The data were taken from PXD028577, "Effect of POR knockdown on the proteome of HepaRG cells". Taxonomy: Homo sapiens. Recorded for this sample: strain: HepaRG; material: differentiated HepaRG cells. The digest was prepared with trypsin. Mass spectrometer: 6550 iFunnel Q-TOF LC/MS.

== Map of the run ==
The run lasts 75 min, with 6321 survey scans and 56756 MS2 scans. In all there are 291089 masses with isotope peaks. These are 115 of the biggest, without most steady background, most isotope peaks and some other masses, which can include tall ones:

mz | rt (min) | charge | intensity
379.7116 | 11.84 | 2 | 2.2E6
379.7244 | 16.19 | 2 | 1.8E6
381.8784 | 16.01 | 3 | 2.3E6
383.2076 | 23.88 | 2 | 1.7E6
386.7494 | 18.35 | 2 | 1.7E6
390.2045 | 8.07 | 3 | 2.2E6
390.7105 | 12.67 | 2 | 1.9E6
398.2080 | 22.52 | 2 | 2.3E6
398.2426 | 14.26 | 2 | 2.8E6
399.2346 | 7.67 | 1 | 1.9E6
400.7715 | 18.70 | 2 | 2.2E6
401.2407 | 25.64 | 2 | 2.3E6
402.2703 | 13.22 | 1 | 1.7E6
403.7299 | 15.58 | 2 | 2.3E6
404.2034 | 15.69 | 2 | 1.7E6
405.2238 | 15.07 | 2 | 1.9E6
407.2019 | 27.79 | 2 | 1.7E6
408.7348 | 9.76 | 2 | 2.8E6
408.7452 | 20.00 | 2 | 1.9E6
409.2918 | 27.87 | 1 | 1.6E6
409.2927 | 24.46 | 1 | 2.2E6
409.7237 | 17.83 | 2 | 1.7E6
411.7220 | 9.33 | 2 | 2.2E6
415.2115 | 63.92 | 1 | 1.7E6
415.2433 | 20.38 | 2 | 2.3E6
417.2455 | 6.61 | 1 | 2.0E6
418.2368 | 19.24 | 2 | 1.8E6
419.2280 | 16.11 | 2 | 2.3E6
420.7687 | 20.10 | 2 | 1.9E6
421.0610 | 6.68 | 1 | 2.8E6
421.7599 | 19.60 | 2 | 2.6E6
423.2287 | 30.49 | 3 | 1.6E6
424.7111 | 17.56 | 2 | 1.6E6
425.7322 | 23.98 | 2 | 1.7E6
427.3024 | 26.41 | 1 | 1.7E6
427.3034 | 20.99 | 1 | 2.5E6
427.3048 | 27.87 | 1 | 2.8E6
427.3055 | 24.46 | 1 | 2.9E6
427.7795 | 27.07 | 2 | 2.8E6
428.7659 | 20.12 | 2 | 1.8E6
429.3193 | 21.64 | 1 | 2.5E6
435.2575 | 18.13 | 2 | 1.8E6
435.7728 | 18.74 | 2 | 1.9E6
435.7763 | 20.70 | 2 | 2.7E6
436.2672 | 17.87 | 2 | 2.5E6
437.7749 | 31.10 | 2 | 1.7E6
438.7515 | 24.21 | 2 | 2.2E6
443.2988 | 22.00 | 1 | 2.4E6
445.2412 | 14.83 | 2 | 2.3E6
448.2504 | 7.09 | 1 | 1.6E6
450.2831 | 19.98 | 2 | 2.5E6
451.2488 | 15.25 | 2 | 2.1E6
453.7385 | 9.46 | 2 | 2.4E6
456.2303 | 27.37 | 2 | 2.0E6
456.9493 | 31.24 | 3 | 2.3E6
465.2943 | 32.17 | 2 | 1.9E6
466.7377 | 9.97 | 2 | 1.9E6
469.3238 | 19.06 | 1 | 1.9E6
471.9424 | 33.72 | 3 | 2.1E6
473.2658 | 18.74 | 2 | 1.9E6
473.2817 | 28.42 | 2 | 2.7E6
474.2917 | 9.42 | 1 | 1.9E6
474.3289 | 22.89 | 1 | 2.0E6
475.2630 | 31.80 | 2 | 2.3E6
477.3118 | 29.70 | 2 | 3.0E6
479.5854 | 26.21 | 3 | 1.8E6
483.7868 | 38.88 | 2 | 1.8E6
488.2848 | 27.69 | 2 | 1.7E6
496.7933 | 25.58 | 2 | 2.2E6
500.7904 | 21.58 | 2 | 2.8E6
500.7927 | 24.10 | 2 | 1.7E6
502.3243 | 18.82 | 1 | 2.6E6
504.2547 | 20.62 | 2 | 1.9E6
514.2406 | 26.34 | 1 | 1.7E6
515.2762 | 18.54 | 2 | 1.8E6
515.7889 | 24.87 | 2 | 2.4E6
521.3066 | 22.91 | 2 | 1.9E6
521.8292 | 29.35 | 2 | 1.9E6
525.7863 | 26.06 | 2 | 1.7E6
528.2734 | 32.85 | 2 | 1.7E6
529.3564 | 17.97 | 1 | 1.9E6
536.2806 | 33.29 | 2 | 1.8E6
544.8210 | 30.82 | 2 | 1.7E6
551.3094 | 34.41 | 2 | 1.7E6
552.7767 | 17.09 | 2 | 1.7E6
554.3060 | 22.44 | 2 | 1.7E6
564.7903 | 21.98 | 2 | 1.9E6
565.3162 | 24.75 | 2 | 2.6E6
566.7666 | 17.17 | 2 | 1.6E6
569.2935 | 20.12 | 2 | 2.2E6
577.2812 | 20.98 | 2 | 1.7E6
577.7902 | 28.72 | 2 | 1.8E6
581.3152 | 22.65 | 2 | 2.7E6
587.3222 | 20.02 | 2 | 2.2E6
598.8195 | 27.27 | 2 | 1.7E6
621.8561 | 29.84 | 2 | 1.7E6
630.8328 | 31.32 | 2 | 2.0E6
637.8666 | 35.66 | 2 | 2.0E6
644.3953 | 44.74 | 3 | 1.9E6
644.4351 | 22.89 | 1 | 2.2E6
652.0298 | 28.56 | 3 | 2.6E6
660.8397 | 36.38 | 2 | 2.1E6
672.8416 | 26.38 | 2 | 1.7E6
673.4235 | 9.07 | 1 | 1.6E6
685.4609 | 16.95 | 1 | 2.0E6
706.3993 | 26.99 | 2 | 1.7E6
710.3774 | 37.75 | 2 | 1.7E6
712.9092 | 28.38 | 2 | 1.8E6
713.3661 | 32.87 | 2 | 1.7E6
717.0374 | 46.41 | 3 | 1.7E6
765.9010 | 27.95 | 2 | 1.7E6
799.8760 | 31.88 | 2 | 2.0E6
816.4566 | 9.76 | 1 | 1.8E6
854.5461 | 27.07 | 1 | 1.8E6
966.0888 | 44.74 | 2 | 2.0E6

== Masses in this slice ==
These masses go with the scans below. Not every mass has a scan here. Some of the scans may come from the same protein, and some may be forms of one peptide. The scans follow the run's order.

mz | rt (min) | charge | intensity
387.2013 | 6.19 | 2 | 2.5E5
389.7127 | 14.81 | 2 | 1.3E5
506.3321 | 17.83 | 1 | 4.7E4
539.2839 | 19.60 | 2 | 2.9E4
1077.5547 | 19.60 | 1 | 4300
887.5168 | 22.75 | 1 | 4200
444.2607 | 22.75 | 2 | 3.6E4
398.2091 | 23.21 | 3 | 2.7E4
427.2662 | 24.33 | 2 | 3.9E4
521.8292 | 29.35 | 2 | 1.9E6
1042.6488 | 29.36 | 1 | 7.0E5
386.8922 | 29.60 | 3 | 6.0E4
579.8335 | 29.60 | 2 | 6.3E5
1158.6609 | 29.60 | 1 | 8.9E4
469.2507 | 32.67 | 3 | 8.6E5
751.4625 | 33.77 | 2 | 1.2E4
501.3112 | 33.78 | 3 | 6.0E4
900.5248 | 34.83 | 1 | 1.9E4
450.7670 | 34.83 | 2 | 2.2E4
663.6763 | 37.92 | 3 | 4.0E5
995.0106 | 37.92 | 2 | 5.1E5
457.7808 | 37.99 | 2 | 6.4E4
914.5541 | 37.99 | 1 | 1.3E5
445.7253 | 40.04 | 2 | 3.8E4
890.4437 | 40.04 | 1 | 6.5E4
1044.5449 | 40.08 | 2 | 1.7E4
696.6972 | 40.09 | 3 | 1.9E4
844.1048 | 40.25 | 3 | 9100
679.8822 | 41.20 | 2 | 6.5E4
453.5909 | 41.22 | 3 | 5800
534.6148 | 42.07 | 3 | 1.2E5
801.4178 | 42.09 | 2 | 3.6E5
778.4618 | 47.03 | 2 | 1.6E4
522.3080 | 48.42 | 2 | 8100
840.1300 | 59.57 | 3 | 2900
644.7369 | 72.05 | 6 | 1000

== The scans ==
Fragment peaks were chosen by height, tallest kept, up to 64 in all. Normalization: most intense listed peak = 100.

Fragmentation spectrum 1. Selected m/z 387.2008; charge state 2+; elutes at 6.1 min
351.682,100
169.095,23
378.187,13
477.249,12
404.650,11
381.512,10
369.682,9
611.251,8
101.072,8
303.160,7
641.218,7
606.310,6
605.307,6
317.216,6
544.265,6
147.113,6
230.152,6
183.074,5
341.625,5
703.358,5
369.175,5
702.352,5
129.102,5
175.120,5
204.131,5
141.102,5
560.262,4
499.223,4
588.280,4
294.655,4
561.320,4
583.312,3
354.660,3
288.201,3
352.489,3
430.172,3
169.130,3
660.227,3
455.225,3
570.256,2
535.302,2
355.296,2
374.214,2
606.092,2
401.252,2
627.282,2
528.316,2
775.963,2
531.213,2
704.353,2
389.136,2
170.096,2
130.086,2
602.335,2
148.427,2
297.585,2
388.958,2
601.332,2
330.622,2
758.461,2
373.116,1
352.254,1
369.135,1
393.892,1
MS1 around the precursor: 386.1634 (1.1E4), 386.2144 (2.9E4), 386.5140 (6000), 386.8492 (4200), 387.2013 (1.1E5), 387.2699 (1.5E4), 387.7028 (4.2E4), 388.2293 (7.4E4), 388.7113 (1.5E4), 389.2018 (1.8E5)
Top hit: APQC(cam)LGK [secure, 99%]
Source protein: Heterogeneous nuclear ribonucleoprotein U (HNRNPU, Q00839)
Peak labels: 101.072 imm(Q), 129.102 y1-H2O, 130.086 y1-NH3, 141.102 a2, 147.113 y1, 169.095 b2, 204.131 y2, 303.160 y5 2+, 317.216 y3, 351.682 y6 2+, 477.249 y4, 570.256 b5, 588.280 y5-NH3, 605.307 y5, 627.282 b6, 702.352 y6

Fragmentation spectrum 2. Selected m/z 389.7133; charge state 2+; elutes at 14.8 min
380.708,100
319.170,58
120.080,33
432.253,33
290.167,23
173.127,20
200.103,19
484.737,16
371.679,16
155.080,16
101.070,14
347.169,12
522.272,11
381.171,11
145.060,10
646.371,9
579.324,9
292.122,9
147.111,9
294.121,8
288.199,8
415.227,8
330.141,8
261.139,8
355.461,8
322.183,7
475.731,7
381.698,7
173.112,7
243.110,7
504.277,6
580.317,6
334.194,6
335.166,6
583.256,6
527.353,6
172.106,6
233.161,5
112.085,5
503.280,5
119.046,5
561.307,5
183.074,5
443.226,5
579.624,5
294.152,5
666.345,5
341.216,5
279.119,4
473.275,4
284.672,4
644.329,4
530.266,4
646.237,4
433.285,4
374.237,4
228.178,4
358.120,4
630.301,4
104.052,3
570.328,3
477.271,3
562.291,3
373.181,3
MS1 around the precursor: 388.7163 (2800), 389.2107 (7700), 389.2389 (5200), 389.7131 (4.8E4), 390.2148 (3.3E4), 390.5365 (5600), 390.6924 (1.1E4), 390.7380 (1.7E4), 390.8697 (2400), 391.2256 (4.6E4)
Top hit: QAFLSGR [favoured, 70%]; or something unlisted [outside chance, 30%]
Source protein: Aldehyde dehydrogenase family 3 member A2 (ALDH3A2, P51648), if the peptide is right
Peak labels: 101.070 a1, 112.085 imm(R-NH3), 120.080 imm(F), 145.060 internal SG, 172.106 a2, 183.074 b2-NH3, 200.103 b2, 290.167 y5 2+, 319.170 y3, 330.141 b3-NH3, 347.169 b3, 380.708 prec-H2O 2+, 415.227 y4-NH3, 432.253 y4, 443.226 b4-NH3, 530.266 b5-NH3, 561.307 y5-H2O, 562.291 y5-NH3, 579.324 y5

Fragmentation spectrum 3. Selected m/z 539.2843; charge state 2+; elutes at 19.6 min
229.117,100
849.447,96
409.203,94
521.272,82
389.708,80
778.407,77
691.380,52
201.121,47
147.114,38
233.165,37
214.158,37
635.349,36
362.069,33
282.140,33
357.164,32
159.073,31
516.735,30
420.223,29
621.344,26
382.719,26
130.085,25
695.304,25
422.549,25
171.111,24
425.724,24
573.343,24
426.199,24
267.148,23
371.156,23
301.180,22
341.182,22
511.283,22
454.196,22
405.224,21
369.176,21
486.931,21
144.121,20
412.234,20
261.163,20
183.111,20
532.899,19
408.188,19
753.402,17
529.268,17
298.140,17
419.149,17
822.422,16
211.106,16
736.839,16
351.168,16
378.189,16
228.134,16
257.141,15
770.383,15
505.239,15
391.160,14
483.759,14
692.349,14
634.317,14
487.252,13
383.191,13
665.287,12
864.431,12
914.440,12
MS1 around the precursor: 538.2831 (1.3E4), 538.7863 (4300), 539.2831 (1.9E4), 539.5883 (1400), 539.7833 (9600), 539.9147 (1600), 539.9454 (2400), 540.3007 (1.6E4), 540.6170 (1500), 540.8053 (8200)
Top hit: EVASGLTLC(cam)K [secure, 99%]
Source protein: Cathepsin D (CTSD, P07339)
Peak labels: 130.085 y1-NH3, 147.114 y1, 171.111 internal VA, 201.121 a2, 211.106 b2-H2O, 229.117 b2, 282.140 b3-H2O, 369.176 b4-H2O, 389.708 y7 2+, 420.223 y3, 426.199 b5-H2O, 521.272 y4, 691.380 y6, 753.402 b8-H2O, 778.407 y7, 849.447 y8

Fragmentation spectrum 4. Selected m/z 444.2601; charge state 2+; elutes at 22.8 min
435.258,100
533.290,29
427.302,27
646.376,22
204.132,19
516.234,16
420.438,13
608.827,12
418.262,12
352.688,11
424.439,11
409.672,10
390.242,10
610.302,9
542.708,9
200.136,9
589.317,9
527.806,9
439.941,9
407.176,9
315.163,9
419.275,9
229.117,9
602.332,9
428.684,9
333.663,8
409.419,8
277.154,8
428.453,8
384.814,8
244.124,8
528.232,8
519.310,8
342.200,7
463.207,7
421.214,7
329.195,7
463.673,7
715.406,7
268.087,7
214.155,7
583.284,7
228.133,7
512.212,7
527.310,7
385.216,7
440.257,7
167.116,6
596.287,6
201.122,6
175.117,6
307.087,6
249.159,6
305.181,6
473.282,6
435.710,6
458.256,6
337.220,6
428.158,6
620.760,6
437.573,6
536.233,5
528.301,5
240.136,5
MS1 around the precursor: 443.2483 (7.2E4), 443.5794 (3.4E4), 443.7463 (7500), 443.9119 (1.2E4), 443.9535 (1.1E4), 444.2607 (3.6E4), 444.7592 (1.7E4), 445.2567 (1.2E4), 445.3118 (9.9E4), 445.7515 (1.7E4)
Top hit: QLIDITGK [probable, 90%]
Source protein: Ubiquitin-associated protein 2-like (UBAP2L, Q14157)
Peak labels: 201.122 y4-NH3 2+, 204.132 y2, 214.155 a2, 305.181 y3, 337.220 b3-H2O, 342.200 internal LID, 418.262 y4, 435.258 prec-H2O 2+, 533.290 y5, 646.376 y6

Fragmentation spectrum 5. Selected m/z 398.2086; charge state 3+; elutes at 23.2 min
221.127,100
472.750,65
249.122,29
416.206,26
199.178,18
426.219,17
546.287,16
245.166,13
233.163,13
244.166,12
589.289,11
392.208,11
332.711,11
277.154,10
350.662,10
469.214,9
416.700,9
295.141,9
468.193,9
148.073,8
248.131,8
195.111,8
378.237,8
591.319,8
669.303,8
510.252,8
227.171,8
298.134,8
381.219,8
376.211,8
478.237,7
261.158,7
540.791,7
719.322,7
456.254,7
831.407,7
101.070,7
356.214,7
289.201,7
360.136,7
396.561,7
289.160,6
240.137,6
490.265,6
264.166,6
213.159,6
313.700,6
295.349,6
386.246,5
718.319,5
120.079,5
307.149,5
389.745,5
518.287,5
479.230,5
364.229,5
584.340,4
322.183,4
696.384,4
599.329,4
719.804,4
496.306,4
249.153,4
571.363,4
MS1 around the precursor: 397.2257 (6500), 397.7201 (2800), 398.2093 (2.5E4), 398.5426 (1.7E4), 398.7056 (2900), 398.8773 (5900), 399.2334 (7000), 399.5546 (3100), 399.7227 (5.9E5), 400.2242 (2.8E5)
Top hit: TFLLEYHNR [secure, 99%]
Source protein: Sorting nexin-6 (SNX6, Q9UNH7)
Peak labels: 120.079 imm(F), 221.127 a2, 233.163 internal FL-CO, 249.122 b2, 261.158 internal FL, 289.160 y2, 295.141 y4 2+, 350.662 y5-H2O 2+, 356.214 internal LLE, 392.208 prec-H2O 3+, 416.206 y6 2+, 426.219 y3, 472.750 y7 2+, 546.287 y8 2+, 589.289 y4, 718.319 y5, 831.407 y6

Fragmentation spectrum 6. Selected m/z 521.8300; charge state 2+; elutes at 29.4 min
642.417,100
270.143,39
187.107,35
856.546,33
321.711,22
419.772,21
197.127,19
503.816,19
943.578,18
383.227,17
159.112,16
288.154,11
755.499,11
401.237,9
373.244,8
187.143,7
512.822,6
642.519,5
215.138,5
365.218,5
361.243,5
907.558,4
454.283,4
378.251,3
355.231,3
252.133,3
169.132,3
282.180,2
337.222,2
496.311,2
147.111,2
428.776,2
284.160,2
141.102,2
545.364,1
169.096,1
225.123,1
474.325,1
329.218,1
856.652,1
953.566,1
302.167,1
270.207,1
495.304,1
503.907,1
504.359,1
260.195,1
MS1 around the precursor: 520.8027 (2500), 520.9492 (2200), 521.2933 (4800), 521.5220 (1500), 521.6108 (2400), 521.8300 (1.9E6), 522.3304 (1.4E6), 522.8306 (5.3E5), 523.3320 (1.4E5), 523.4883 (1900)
Top hit: VSTLPAITLK [secure, 99%]
Source protein: Cathepsin D (CTSD, P07339)
Peak labels: 147.111 y1, 159.112 a2, 169.096 b2-H2O, 187.107 b2, 187.143 internal TL-CO, 197.127 internal TL-H2O, 215.138 internal TL, 260.195 y2, 270.143 b3-H2O, 282.180 internal LPA, 284.160 internal STL-H2O, 288.154 b3, 302.167 internal STL, 321.711 y6 2+, 361.243 y3, 373.244 a4, 378.251 y7 2+, 383.227 b4-H2O, 401.237 b4, 419.772 y8-H2O 2+, 428.776 y8 2+, 474.325 y4, 496.311 internal PAITL, 512.822 prec-H2O 2+, 545.364 y5, 642.417 y6, 755.499 y7, 856.546 y8, 943.578 y9

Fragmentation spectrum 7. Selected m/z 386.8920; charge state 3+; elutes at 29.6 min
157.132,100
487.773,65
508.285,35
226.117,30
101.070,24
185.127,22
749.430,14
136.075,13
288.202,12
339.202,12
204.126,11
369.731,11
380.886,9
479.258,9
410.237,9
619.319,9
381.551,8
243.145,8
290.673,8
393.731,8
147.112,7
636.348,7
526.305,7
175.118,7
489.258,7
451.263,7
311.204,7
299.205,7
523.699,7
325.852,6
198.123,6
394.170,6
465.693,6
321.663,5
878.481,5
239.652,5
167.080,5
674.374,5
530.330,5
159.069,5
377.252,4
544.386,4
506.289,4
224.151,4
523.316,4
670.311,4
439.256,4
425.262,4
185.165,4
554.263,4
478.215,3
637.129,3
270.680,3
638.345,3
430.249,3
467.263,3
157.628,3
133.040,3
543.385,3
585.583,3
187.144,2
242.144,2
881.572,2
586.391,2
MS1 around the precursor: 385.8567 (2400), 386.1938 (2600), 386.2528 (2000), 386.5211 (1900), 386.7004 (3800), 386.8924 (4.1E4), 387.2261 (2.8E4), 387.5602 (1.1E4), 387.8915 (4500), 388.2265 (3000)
Top hit: AIPQLQGYLR [secure, 99%]
Source protein: Large ribosomal subunit protein eL6 (RPL6, Q02878)
Peak labels: 101.070 imm(Q), 136.075 imm(Y), 157.132 a2, 175.118 y1, 185.127 b2, 198.123 internal PQ-CO, 226.117 internal PQ, 288.202 y2, 339.202 internal IPQ, 380.886 prec-H2O 3+, 410.237 b4, 451.263 y3, 467.263 internal PQLQ, 479.258 y8-NH3 2+, 487.773 y8 2+, 506.289 b5-NH3, 508.285 y4, 523.316 b5, 619.319 y5-NH3, 636.348 y5, 749.430 y6

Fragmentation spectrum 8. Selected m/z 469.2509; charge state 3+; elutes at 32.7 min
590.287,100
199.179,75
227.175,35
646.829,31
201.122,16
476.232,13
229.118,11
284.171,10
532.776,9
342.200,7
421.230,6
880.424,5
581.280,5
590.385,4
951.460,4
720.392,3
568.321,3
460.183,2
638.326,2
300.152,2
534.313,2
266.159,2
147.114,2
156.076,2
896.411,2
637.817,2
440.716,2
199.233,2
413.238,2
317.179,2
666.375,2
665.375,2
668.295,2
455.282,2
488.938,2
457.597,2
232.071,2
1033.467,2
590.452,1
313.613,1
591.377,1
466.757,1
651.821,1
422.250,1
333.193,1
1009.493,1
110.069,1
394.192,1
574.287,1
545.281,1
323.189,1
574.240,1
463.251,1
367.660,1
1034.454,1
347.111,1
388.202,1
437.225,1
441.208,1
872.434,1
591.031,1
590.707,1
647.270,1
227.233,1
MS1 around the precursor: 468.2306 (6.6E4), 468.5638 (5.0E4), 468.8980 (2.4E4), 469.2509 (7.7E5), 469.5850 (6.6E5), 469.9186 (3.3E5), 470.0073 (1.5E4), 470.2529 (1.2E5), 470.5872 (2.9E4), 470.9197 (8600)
Top hit: LLDIAC(cam)WIHHK [secure, 99%]
Source protein: Cathepsin D (CTSD, P07339)
Peak labels: 110.069 imm(H), 147.114 y1, 199.179 a2, 201.122 internal LD-CO, 227.175 b2, 229.118 internal LD, 266.159 y2-H2O, 284.171 y2, 300.152 internal DIA, 342.200 b3, 413.238 internal LDIA, 421.230 y3, 437.225 internal WIH, 440.716 y6 2+, 455.282 b4, 460.183 internal DIAC(cam), 463.251 prec-H2O 3+, 476.232 y7 2+, 532.776 y8 2+, 534.313 y4, 574.287 internal WIHH, 581.280 y9-H2O 2+, 590.287 y9 2+, 646.829 y10 2+, 720.392 y5, 872.434 b7, 880.424 y6, 951.460 y7

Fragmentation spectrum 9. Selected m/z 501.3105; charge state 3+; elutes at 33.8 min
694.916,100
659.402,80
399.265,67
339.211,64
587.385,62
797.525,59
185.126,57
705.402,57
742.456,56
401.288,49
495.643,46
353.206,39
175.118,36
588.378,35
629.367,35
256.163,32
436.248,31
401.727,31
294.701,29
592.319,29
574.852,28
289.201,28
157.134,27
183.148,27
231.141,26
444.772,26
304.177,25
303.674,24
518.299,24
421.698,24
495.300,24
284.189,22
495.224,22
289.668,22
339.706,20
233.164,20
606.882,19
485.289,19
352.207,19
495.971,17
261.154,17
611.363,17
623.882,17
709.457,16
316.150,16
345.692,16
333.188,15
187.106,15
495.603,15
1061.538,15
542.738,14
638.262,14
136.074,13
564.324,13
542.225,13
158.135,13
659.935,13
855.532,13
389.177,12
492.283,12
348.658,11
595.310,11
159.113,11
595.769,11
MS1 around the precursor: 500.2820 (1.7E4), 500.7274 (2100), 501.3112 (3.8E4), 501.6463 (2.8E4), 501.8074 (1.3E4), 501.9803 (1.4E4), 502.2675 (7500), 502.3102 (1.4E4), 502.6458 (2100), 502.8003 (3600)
Top hit: IAAVHNVPLSVLIR [secure, 99%]
Source protein: Sulfiredoxin-1 (SRXN1, Q9BYN0)
Peak labels: 157.134 a2, 159.113 internal SV-CO, 175.118 y1, 185.126 b2, 187.106 internal SV, 256.163 b3, 303.674 b6 2+, 353.206 b7 2+, 399.265 y7 2+, 401.288 y3, 401.727 b8 2+, 495.300 prec-H2O 3+, 495.643 prec-NH3 3+, 587.385 y5, 623.882 y11 2+, 659.402 y12 2+, 694.916 y13 2+, 705.402 b7, 797.525 y7

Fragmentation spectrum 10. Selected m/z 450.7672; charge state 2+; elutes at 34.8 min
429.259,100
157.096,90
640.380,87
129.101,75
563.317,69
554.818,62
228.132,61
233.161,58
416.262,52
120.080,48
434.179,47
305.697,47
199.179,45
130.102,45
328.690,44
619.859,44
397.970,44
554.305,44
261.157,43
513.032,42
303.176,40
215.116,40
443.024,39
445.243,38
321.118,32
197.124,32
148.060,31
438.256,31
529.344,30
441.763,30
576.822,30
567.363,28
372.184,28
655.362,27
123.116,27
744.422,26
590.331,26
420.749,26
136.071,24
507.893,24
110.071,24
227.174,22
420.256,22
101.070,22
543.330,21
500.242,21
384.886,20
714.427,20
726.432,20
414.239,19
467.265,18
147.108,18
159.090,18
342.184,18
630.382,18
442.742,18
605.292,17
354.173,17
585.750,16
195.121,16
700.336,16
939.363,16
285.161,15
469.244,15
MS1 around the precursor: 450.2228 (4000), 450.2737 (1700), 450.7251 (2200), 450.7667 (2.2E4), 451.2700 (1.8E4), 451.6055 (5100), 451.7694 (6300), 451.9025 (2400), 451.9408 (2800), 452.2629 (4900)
Top hit: (carb)-LNTLLQR [probable, 90%]
Source protein: Heterogeneous nuclear ribonucleoprotein U (HNRNPU, Q00839) (or a close relative)
Peak labels: 101.070 imm(Q), 129.101 a1, 157.096 b1, 303.176 y2, 354.173 b3-H2O, 372.184 b3, 416.262 y3, 441.763 prec-H2O 2+, 467.265 b4-H2O, 529.344 y4, 630.382 y5, 726.432 y6-H2O, 744.422 y6

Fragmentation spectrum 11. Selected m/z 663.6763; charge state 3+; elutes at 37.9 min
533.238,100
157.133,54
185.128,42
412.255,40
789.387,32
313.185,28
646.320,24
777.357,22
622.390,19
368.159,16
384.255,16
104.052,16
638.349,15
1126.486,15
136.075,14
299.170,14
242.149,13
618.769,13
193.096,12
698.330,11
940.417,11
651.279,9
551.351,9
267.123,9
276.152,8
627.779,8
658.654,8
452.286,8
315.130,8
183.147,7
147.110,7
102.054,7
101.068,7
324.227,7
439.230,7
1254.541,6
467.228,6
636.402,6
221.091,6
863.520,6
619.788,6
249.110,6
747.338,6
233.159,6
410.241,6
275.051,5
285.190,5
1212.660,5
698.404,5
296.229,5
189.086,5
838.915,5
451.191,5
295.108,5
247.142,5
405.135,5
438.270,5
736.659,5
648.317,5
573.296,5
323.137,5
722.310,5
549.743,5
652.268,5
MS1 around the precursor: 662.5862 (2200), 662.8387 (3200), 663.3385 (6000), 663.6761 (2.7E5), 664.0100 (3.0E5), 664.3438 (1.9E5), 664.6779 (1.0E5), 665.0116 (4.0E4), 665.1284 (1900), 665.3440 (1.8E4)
Top hit: AIGAVPLIQGEYMIPC(cam)EK [secure, 99%]
Source protein: Cathepsin D (CTSD, P07339)
Peak labels: 102.054 imm(E), 104.052 imm(M), 136.075 imm(Y), 157.133 a2, 185.128 b2, 242.149 b3, 267.123 y4 2+, 276.152 y2, 285.190 a4, 295.108 internal YM, 299.170 internal IQG, 313.185 b4, 315.130 internal QGE, 324.227 internal PLI, 412.255 b5, 452.286 internal PLIQ, 533.238 y4, 618.769 y10-H2O 2+, 622.390 b7, 627.779 y10 2+, 638.349 internal PLIQGE, 646.320 y5, 777.357 y6, 789.387 y13 2+, 838.915 y14 2+, 863.520 b9, 940.417 y7, 1126.486 y9, 1212.660 b12, 1254.541 y10

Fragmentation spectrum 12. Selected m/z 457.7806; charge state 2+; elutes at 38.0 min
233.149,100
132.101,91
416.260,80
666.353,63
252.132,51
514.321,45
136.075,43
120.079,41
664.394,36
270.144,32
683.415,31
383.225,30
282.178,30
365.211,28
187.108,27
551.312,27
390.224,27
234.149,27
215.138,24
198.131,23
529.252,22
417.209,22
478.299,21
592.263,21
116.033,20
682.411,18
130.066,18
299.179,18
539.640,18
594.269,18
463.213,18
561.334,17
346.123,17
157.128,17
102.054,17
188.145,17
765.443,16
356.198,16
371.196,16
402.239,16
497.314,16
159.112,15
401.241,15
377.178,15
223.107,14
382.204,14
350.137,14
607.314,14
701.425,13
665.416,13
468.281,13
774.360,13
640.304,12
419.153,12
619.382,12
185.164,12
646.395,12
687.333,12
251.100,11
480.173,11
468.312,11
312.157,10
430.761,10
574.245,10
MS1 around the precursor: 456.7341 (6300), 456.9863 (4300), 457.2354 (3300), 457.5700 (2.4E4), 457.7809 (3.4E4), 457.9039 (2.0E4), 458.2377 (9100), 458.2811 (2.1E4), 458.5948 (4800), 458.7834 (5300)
Against scan 6, this peptide measures about 128.10 Da lighter. Shared peaks include scan 6's b2 and b4. Shifted by that mass: scan 6's y2 to 132.101 (y1 here), y3 to 233.149 (y2 here), y6 to 514.321 (y5 here).
Top hit: VSTLPAITL [probable, 95%]
Source protein: Cathepsin D (CTSD, P07339)
Peak labels: 132.101 y1, 159.112 a2, 187.108 b2, 215.138 y2-H2O, 233.149 y2, 270.144 b3-H2O, 282.178 internal LPA, 383.225 b4-H2O, 401.241 b4, 514.321 y5, 551.312 b6-H2O, 664.394 b7-H2O, 682.411 b7, 765.443 b8-H2O

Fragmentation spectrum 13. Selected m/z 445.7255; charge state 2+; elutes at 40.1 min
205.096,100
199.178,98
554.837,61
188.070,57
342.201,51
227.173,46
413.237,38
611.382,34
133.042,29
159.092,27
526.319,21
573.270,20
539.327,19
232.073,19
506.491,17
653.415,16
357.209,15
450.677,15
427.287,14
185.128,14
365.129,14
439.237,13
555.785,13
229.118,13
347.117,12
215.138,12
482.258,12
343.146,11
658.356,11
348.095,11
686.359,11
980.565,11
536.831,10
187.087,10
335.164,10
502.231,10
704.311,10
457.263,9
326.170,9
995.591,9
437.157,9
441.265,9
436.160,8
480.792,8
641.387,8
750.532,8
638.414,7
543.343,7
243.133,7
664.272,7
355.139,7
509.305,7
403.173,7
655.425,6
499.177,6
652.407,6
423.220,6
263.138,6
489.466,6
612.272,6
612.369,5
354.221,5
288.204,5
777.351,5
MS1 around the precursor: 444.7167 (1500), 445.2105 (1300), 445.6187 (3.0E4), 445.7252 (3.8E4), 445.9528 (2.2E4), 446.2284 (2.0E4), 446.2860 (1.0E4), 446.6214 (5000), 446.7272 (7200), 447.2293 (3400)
Against scan 8, this peptide measures about 515.29 Da lighter. Recurring here: scan 8's b2 and b3. Moved by the same mass: scan 8's y5 to 205.096 (y1 here), y6 to 365.129 (y2 here), y7 to 436.160 (y3 here).
Top hit: LLDIAC(cam)W [secure, 99%]
Source protein: Cathepsin D (CTSD, P07339)
Peak labels: 133.042 imm(C(cam)), 159.092 imm(W), 187.087 y1-H2O, 199.178 a2, 205.096 y1, 227.173 b2, 342.201 b3, 347.117 y2-H2O, 365.129 y2, 413.237 internal LDIA, 436.160 y3, 526.319 b5, 658.356 a6, 664.272 y5, 686.359 b6, 777.351 y6

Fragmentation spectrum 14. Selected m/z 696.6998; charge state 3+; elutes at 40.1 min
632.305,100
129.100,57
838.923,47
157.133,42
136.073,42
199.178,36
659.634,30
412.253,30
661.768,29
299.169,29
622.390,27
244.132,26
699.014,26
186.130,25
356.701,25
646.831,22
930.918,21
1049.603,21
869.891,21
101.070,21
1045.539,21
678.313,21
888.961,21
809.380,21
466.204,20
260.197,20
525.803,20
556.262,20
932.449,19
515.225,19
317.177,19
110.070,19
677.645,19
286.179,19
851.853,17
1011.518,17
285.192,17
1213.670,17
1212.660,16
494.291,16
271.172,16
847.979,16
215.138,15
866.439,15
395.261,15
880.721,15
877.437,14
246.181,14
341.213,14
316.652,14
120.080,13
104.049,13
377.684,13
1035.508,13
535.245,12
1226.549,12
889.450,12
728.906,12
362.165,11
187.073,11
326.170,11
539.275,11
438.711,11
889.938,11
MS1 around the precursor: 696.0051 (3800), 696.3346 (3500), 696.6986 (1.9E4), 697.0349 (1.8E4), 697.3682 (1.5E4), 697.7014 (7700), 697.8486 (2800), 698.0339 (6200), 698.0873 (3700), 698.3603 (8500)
Compared with scan 11, this peptide measures about 99.07 Da heavier. Recurring here: that scan's b5, b7 and b12. Moved by the same mass, divided by the ion's charge: scan 11's y4 to 632.305 (y5 here), y4 2+ to 316.652 (y5 2+ here), y13 2+ to 838.923 (y14 2+ here).
Top hit: AIGAVPLIQGEYMIPC(cam)EKV [favoured, 80%]; or something unlisted [outside chance, 20%]
Source protein: Cathepsin D (CTSD, P07339), if the peptide is right
Peak labels: 101.070 imm(Q), 136.073 imm(Y), 157.133 a2, 246.181 y2, 299.169 internal IQG, 316.652 y5 2+, 412.253 b5, 438.711 y7 2+, 515.225 internal PC(cam)EK, 535.245 y4, 622.390 b7, 632.305 y5, 838.923 y14 2+, 1049.603 b11, 1212.660 b12, 1213.670 b12 M+1

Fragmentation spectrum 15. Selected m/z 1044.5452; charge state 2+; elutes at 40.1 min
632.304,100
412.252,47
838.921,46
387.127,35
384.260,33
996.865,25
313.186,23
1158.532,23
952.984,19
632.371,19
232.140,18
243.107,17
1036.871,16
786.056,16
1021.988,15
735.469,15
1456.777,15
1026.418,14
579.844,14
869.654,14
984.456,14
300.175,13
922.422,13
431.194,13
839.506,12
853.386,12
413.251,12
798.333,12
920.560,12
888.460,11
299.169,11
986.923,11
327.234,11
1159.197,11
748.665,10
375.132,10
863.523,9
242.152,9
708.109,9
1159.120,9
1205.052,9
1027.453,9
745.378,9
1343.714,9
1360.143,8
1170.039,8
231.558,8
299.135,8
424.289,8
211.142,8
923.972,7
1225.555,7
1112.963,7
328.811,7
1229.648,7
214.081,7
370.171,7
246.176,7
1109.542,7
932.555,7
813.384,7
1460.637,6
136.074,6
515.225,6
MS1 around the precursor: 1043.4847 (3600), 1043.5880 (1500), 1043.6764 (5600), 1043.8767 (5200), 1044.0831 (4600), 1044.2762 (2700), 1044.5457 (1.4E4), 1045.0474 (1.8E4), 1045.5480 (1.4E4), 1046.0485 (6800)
Compared with scan 11, the neutral mass is about 99.07 Da heavier. Recurring here: that scan's b3, b4, b5 and b9. Shifted by that mass, divided by the ion's charge: scan 11's y4 to 632.304 (y5 here), y5 to 745.378 (y6 here), y9 to 1225.555 (y10 here), y13 2+ to 838.921 (y14 2+ here), y14 2+ to 888.460 (y15 2+ here).
Top hit: AIGAVPLIQGEYMIPC(cam)EKV [probable, 90%]
Source protein: Cathepsin D (CTSD, P07339)
Peak labels: 136.074 imm(Y), 242.152 b3, 299.169 internal IQG, 313.186 b4, 384.260 a5, 412.252 b5, 515.225 internal PC(cam)EK, 632.304 y5, 735.469 b8, 745.378 y6, 838.921 y14 2+, 863.523 b9, 888.460 y15 2+, 920.560 b10, 923.972 y16 2+, 1225.555 y10, 1343.714 b13, 1456.777 b14

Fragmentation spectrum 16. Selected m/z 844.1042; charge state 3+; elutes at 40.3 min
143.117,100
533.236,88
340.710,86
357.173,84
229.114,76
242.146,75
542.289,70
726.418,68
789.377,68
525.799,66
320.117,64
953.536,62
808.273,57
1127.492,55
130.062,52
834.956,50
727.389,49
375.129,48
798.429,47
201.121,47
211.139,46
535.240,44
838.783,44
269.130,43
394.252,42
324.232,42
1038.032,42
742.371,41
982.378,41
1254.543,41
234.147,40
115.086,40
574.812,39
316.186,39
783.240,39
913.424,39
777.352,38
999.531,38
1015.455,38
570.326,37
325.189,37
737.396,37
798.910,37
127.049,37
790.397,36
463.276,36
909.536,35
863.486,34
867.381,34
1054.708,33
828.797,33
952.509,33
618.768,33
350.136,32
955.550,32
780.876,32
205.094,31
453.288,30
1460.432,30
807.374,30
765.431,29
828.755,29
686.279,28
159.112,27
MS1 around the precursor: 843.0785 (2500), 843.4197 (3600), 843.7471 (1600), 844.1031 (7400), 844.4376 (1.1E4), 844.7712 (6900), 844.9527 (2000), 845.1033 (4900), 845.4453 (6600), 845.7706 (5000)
Top hit: (carb)-ELQKAIGAVPLIQGEYMIPC(cam)EK [outside chance, 25%]; or ELQK(carb)AIGAVPLIQGEYMIPC(cam)EK [outside chance, 10%]; or something unlisted [favoured, 65%]
Source protein: Cathepsin D (CTSD, P07339), if the peptide is right
Peak labels for the first candidate: 525.799 b10 2+, 533.236 y4, 535.240 y8 2+, 542.289 b4, 618.768 y10-H2O 2+, 726.418 b6, 765.431 b7-H2O, 777.352 y6, 780.876 y13-NH3 2+, 789.377 y13 2+, 953.536 b9, 999.531 b18 2+, 1254.543 y10

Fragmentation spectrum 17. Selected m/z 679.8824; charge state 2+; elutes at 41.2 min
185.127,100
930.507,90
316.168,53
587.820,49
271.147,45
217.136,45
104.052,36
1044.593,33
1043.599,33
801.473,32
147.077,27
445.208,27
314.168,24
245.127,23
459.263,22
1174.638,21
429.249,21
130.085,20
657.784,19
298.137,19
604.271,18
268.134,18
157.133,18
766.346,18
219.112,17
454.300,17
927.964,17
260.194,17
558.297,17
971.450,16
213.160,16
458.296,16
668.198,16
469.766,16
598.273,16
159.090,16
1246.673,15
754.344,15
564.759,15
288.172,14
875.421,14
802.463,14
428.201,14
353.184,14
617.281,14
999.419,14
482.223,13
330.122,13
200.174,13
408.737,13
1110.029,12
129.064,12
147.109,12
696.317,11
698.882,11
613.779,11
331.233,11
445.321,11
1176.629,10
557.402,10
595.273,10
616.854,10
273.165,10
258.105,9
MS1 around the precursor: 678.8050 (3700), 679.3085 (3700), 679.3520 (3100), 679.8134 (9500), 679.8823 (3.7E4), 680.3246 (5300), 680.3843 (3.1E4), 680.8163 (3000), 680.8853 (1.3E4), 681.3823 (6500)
Top hit: LAMLEEDLLALK [secure, 99%]
Source protein: 3-hydroxyisobutyryl-CoA hydrolase, mitochondrial (HIBCH, Q6NVY1)
Peak labels: 104.052 imm(M), 130.085 y1-NH3, 157.133 a2, 185.127 b2, 260.194 y2, 288.172 a3, 316.168 b3, 331.233 y3, 429.249 b4, 445.208 internal AMLE, 557.402 y5, 558.297 b5, 587.820 y10 2+, 801.473 y7, 930.507 y8, 1043.599 y9, 1174.638 y10

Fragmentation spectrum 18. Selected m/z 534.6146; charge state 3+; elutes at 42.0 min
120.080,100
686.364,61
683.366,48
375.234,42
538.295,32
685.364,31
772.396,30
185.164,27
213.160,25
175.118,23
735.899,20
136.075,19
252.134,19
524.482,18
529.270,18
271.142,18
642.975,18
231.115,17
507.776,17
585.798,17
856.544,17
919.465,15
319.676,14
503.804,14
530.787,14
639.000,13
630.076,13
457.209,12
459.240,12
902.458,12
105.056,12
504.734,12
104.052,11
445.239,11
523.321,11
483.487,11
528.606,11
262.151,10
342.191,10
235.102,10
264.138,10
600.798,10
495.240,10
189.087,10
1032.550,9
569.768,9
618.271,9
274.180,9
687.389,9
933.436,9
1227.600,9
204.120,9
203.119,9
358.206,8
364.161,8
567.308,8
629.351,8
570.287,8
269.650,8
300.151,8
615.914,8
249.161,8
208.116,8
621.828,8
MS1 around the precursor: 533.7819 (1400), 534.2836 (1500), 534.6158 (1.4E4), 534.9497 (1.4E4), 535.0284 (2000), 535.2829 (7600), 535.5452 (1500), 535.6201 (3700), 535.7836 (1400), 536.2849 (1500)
Top hit: LVDQNIFSFYLSR [secure, 99%]
Source protein: Cathepsin D (CTSD, P07339)
Peak labels: 120.080 imm(F), 136.075 imm(Y), 175.118 y1, 185.164 a2, 213.160 b2, 262.151 y2, 269.650 y4 2+, 358.206 y3-NH3, 375.234 y3, 507.776 y8-H2O 2+, 528.606 prec-H2O 3+, 538.295 y4, 570.287 b5, 683.366 b6, 685.364 y5, 772.396 y6, 919.465 y7, 1032.550 y8, 1227.600 b10

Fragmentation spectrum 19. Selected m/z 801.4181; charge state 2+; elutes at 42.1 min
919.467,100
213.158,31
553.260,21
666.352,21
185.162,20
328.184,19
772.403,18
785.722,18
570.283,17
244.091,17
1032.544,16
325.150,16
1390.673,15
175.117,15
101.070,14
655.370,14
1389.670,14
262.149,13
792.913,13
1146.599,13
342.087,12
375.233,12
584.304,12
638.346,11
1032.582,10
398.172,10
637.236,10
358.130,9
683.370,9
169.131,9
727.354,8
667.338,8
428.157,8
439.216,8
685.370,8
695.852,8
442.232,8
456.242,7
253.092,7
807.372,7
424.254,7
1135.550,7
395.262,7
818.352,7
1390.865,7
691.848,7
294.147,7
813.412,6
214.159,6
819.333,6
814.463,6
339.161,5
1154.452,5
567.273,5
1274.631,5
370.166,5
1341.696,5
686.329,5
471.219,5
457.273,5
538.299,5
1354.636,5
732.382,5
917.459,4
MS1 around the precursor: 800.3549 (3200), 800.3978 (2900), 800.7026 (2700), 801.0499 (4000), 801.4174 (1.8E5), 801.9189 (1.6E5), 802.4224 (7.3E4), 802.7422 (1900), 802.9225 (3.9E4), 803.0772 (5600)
The same neutral mass as scan 18, in a different charge state and at about the same time. The peaks in common include scan 18's y1, y2, y3, y4, y5, y6, y7 and y8.
Top hit: LVDQNIFSFYLSR [secure, 99%]
Source protein: Cathepsin D (CTSD, P07339)
Peak labels: 101.070 imm(Q), 175.117 y1, 185.162 a2, 213.158 b2, 244.091 internal DQ, 262.149 y2, 328.184 b3, 358.130 internal DQN, 375.233 y3, 439.216 b4-NH3, 456.242 b4, 471.219 internal DQNI, 538.299 y4, 553.260 b5-NH3, 570.283 b5, 655.370 a6, 666.352 b6-NH3, 683.370 b6, 685.370 y5, 686.329 y11-H2O 2+, 772.403 y6, 792.913 prec-NH3 2+, 813.412 b7-NH3, 917.459 b8, 919.467 y7, 1032.544 y8, 1146.599 y9, 1274.631 y10, 1389.670 y11, 1390.673 y11 M+1

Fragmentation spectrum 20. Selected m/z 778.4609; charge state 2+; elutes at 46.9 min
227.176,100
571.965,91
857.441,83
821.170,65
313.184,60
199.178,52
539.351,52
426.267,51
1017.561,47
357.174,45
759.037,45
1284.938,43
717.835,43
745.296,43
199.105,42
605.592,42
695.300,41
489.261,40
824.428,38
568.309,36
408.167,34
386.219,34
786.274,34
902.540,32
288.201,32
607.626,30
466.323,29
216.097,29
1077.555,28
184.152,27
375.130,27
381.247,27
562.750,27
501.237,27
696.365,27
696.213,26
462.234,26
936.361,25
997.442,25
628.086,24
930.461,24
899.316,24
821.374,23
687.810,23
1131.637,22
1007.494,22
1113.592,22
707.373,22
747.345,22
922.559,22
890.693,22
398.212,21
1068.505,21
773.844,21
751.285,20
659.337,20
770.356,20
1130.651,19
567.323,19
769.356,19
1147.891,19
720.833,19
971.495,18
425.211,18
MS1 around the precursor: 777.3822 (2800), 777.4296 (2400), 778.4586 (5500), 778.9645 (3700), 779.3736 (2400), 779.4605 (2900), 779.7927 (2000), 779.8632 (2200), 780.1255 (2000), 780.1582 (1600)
Top hit: LLAQLDPSLVAFLR [probable, 90%]
Source protein: RNA polymerase II-associated protein 1 (RPAP1, Q9BWH6)
Peak labels: 199.178 a2, 227.176 b2, 288.201 y2, 426.267 b4, 539.351 b5, 902.540 y8, 1017.561 y9, 1130.651 y10

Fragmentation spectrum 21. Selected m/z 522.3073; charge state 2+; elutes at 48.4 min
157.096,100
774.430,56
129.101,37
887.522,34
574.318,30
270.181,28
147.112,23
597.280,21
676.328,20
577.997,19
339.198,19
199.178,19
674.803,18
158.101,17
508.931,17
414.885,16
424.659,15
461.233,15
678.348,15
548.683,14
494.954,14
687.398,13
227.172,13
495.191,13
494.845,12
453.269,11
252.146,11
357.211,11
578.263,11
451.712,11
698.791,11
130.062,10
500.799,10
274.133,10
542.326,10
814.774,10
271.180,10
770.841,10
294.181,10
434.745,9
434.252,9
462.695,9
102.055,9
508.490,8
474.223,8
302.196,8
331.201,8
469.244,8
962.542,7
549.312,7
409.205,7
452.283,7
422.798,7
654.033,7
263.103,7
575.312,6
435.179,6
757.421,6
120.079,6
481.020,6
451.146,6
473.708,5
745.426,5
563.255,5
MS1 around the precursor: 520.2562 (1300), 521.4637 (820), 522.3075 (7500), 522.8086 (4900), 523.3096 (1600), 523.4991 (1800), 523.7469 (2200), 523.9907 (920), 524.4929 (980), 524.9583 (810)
Top hit: (carb)-ILSLLEGQK [probable, 85%]; or something unlisted [outside chance, 15%]
Source protein: Aldehyde dehydrogenase family 3 member A2 (ALDH3A2, P51648)
Peak labels: 102.055 imm(E), 129.101 a1, 147.112 y1, 157.096 b1, 158.101 b1 M+1, 270.181 b2, 339.198 b3-H2O, 357.211 b3, 452.283 b4-H2O, 461.233 y4, 574.318 y5, 687.398 y6, 774.430 y7, 887.522 y8

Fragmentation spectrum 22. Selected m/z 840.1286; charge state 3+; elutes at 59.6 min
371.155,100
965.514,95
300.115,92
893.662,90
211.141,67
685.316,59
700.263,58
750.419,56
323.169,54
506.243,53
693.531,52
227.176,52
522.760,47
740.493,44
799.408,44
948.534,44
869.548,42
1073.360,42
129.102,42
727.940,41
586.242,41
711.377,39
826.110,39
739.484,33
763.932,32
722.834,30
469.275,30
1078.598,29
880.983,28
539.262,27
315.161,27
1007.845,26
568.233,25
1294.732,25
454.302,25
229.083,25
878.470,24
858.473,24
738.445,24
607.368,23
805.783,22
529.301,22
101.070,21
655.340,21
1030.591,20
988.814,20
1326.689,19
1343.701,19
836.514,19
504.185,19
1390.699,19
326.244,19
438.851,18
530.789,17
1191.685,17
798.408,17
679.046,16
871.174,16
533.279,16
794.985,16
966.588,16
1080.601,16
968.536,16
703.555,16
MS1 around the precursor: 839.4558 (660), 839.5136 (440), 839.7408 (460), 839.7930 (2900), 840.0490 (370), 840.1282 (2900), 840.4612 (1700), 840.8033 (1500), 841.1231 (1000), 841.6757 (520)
Top hit: no peptide assigned

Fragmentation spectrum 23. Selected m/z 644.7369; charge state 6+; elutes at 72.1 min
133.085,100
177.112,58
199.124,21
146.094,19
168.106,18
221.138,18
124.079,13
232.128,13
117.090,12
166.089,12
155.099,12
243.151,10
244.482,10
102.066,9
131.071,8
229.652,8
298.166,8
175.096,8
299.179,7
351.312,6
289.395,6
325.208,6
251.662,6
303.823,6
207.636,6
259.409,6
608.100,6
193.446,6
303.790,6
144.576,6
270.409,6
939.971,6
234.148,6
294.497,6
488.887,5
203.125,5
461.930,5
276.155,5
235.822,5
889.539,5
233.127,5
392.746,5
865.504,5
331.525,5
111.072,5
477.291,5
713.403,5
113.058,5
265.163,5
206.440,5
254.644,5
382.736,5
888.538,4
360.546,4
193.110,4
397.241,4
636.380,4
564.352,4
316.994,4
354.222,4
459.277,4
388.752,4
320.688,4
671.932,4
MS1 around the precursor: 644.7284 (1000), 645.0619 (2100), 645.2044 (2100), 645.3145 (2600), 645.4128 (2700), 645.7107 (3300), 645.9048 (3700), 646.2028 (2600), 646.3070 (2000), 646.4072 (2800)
Top hit: no confident match

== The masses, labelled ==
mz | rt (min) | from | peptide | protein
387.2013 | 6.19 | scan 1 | APQC(cam)LGK | HNRNPU
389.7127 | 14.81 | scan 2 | QAFLSGR (uncertain) | ALDH3A2, if the peptide is right
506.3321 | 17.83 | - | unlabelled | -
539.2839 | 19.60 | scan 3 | EVASGLTLC(cam)K | CTSD
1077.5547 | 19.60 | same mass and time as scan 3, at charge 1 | EVASGLTLC(cam)K | CTSD
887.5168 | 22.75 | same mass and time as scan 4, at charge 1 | QLIDITGK | UBAP2L
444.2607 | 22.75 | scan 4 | QLIDITGK | UBAP2L
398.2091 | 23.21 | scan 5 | TFLLEYHNR | SNX6
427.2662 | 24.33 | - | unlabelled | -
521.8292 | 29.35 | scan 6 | VSTLPAITLK | CTSD
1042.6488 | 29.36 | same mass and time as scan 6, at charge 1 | VSTLPAITLK | CTSD
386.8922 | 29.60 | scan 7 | AIPQLQGYLR | RPL6
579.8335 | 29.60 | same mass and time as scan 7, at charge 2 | AIPQLQGYLR | RPL6
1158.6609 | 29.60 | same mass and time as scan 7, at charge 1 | AIPQLQGYLR | RPL6
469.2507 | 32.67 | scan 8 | LLDIAC(cam)WIHHK | CTSD
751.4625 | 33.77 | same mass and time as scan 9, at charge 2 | IAAVHNVPLSVLIR | SRXN1
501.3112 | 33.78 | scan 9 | IAAVHNVPLSVLIR | SRXN1
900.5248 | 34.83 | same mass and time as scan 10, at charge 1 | (carb)-LNTLLQR | HNRNPU (or a close relative)
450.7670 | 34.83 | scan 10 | (carb)-LNTLLQR | HNRNPU (or a close relative)
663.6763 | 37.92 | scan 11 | AIGAVPLIQGEYMIPC(cam)EK | CTSD
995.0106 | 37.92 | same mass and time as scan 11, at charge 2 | AIGAVPLIQGEYMIPC(cam)EK | CTSD
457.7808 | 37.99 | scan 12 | VSTLPAITL | CTSD
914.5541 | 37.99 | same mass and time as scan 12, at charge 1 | VSTLPAITL | CTSD
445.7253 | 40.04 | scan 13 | LLDIAC(cam)W | CTSD
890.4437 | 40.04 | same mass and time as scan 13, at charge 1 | LLDIAC(cam)W | CTSD
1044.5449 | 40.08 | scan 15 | AIGAVPLIQGEYMIPC(cam)EKV | CTSD
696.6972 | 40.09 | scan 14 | AIGAVPLIQGEYMIPC(cam)EKV (uncertain) | CTSD, if the peptide is right
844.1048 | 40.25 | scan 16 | (carb)-ELQKAIGAVPLIQGEYMIPC(cam)EK (only a guess) | CTSD, if the peptide is right
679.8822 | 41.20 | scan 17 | LAMLEEDLLALK | HIBCH
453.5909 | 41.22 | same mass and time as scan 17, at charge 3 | LAMLEEDLLALK | HIBCH
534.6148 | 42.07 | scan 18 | LVDQNIFSFYLSR | CTSD
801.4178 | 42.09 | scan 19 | LVDQNIFSFYLSR | CTSD
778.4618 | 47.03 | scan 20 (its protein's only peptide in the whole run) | LLAQLDPSLVAFLR | RPAP1 (rests on one peptide)
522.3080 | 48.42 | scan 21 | (carb)-ILSLLEGQK | ALDH3A2
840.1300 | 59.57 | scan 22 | unlabelled | -
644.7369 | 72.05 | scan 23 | unlabelled | -

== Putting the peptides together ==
- Scans 1 and 10: 2 peptides of Heterogeneous nuclear ribonucleoprotein U (HNRNPU, Q00839). These scans cover residues 552-565 of its 825 residues. 1 of the peptides could also come from a close relative.
- Scans 3, 6, 8, 11, 12, 13, 15, 18 and 19: 8 peptides of Cathepsin D (CTSD, P07339). These scans cover residues 112-122, 223-235, 278-287 and 314-341 of its 412 residues. Scans 14 and 16 may belong here too.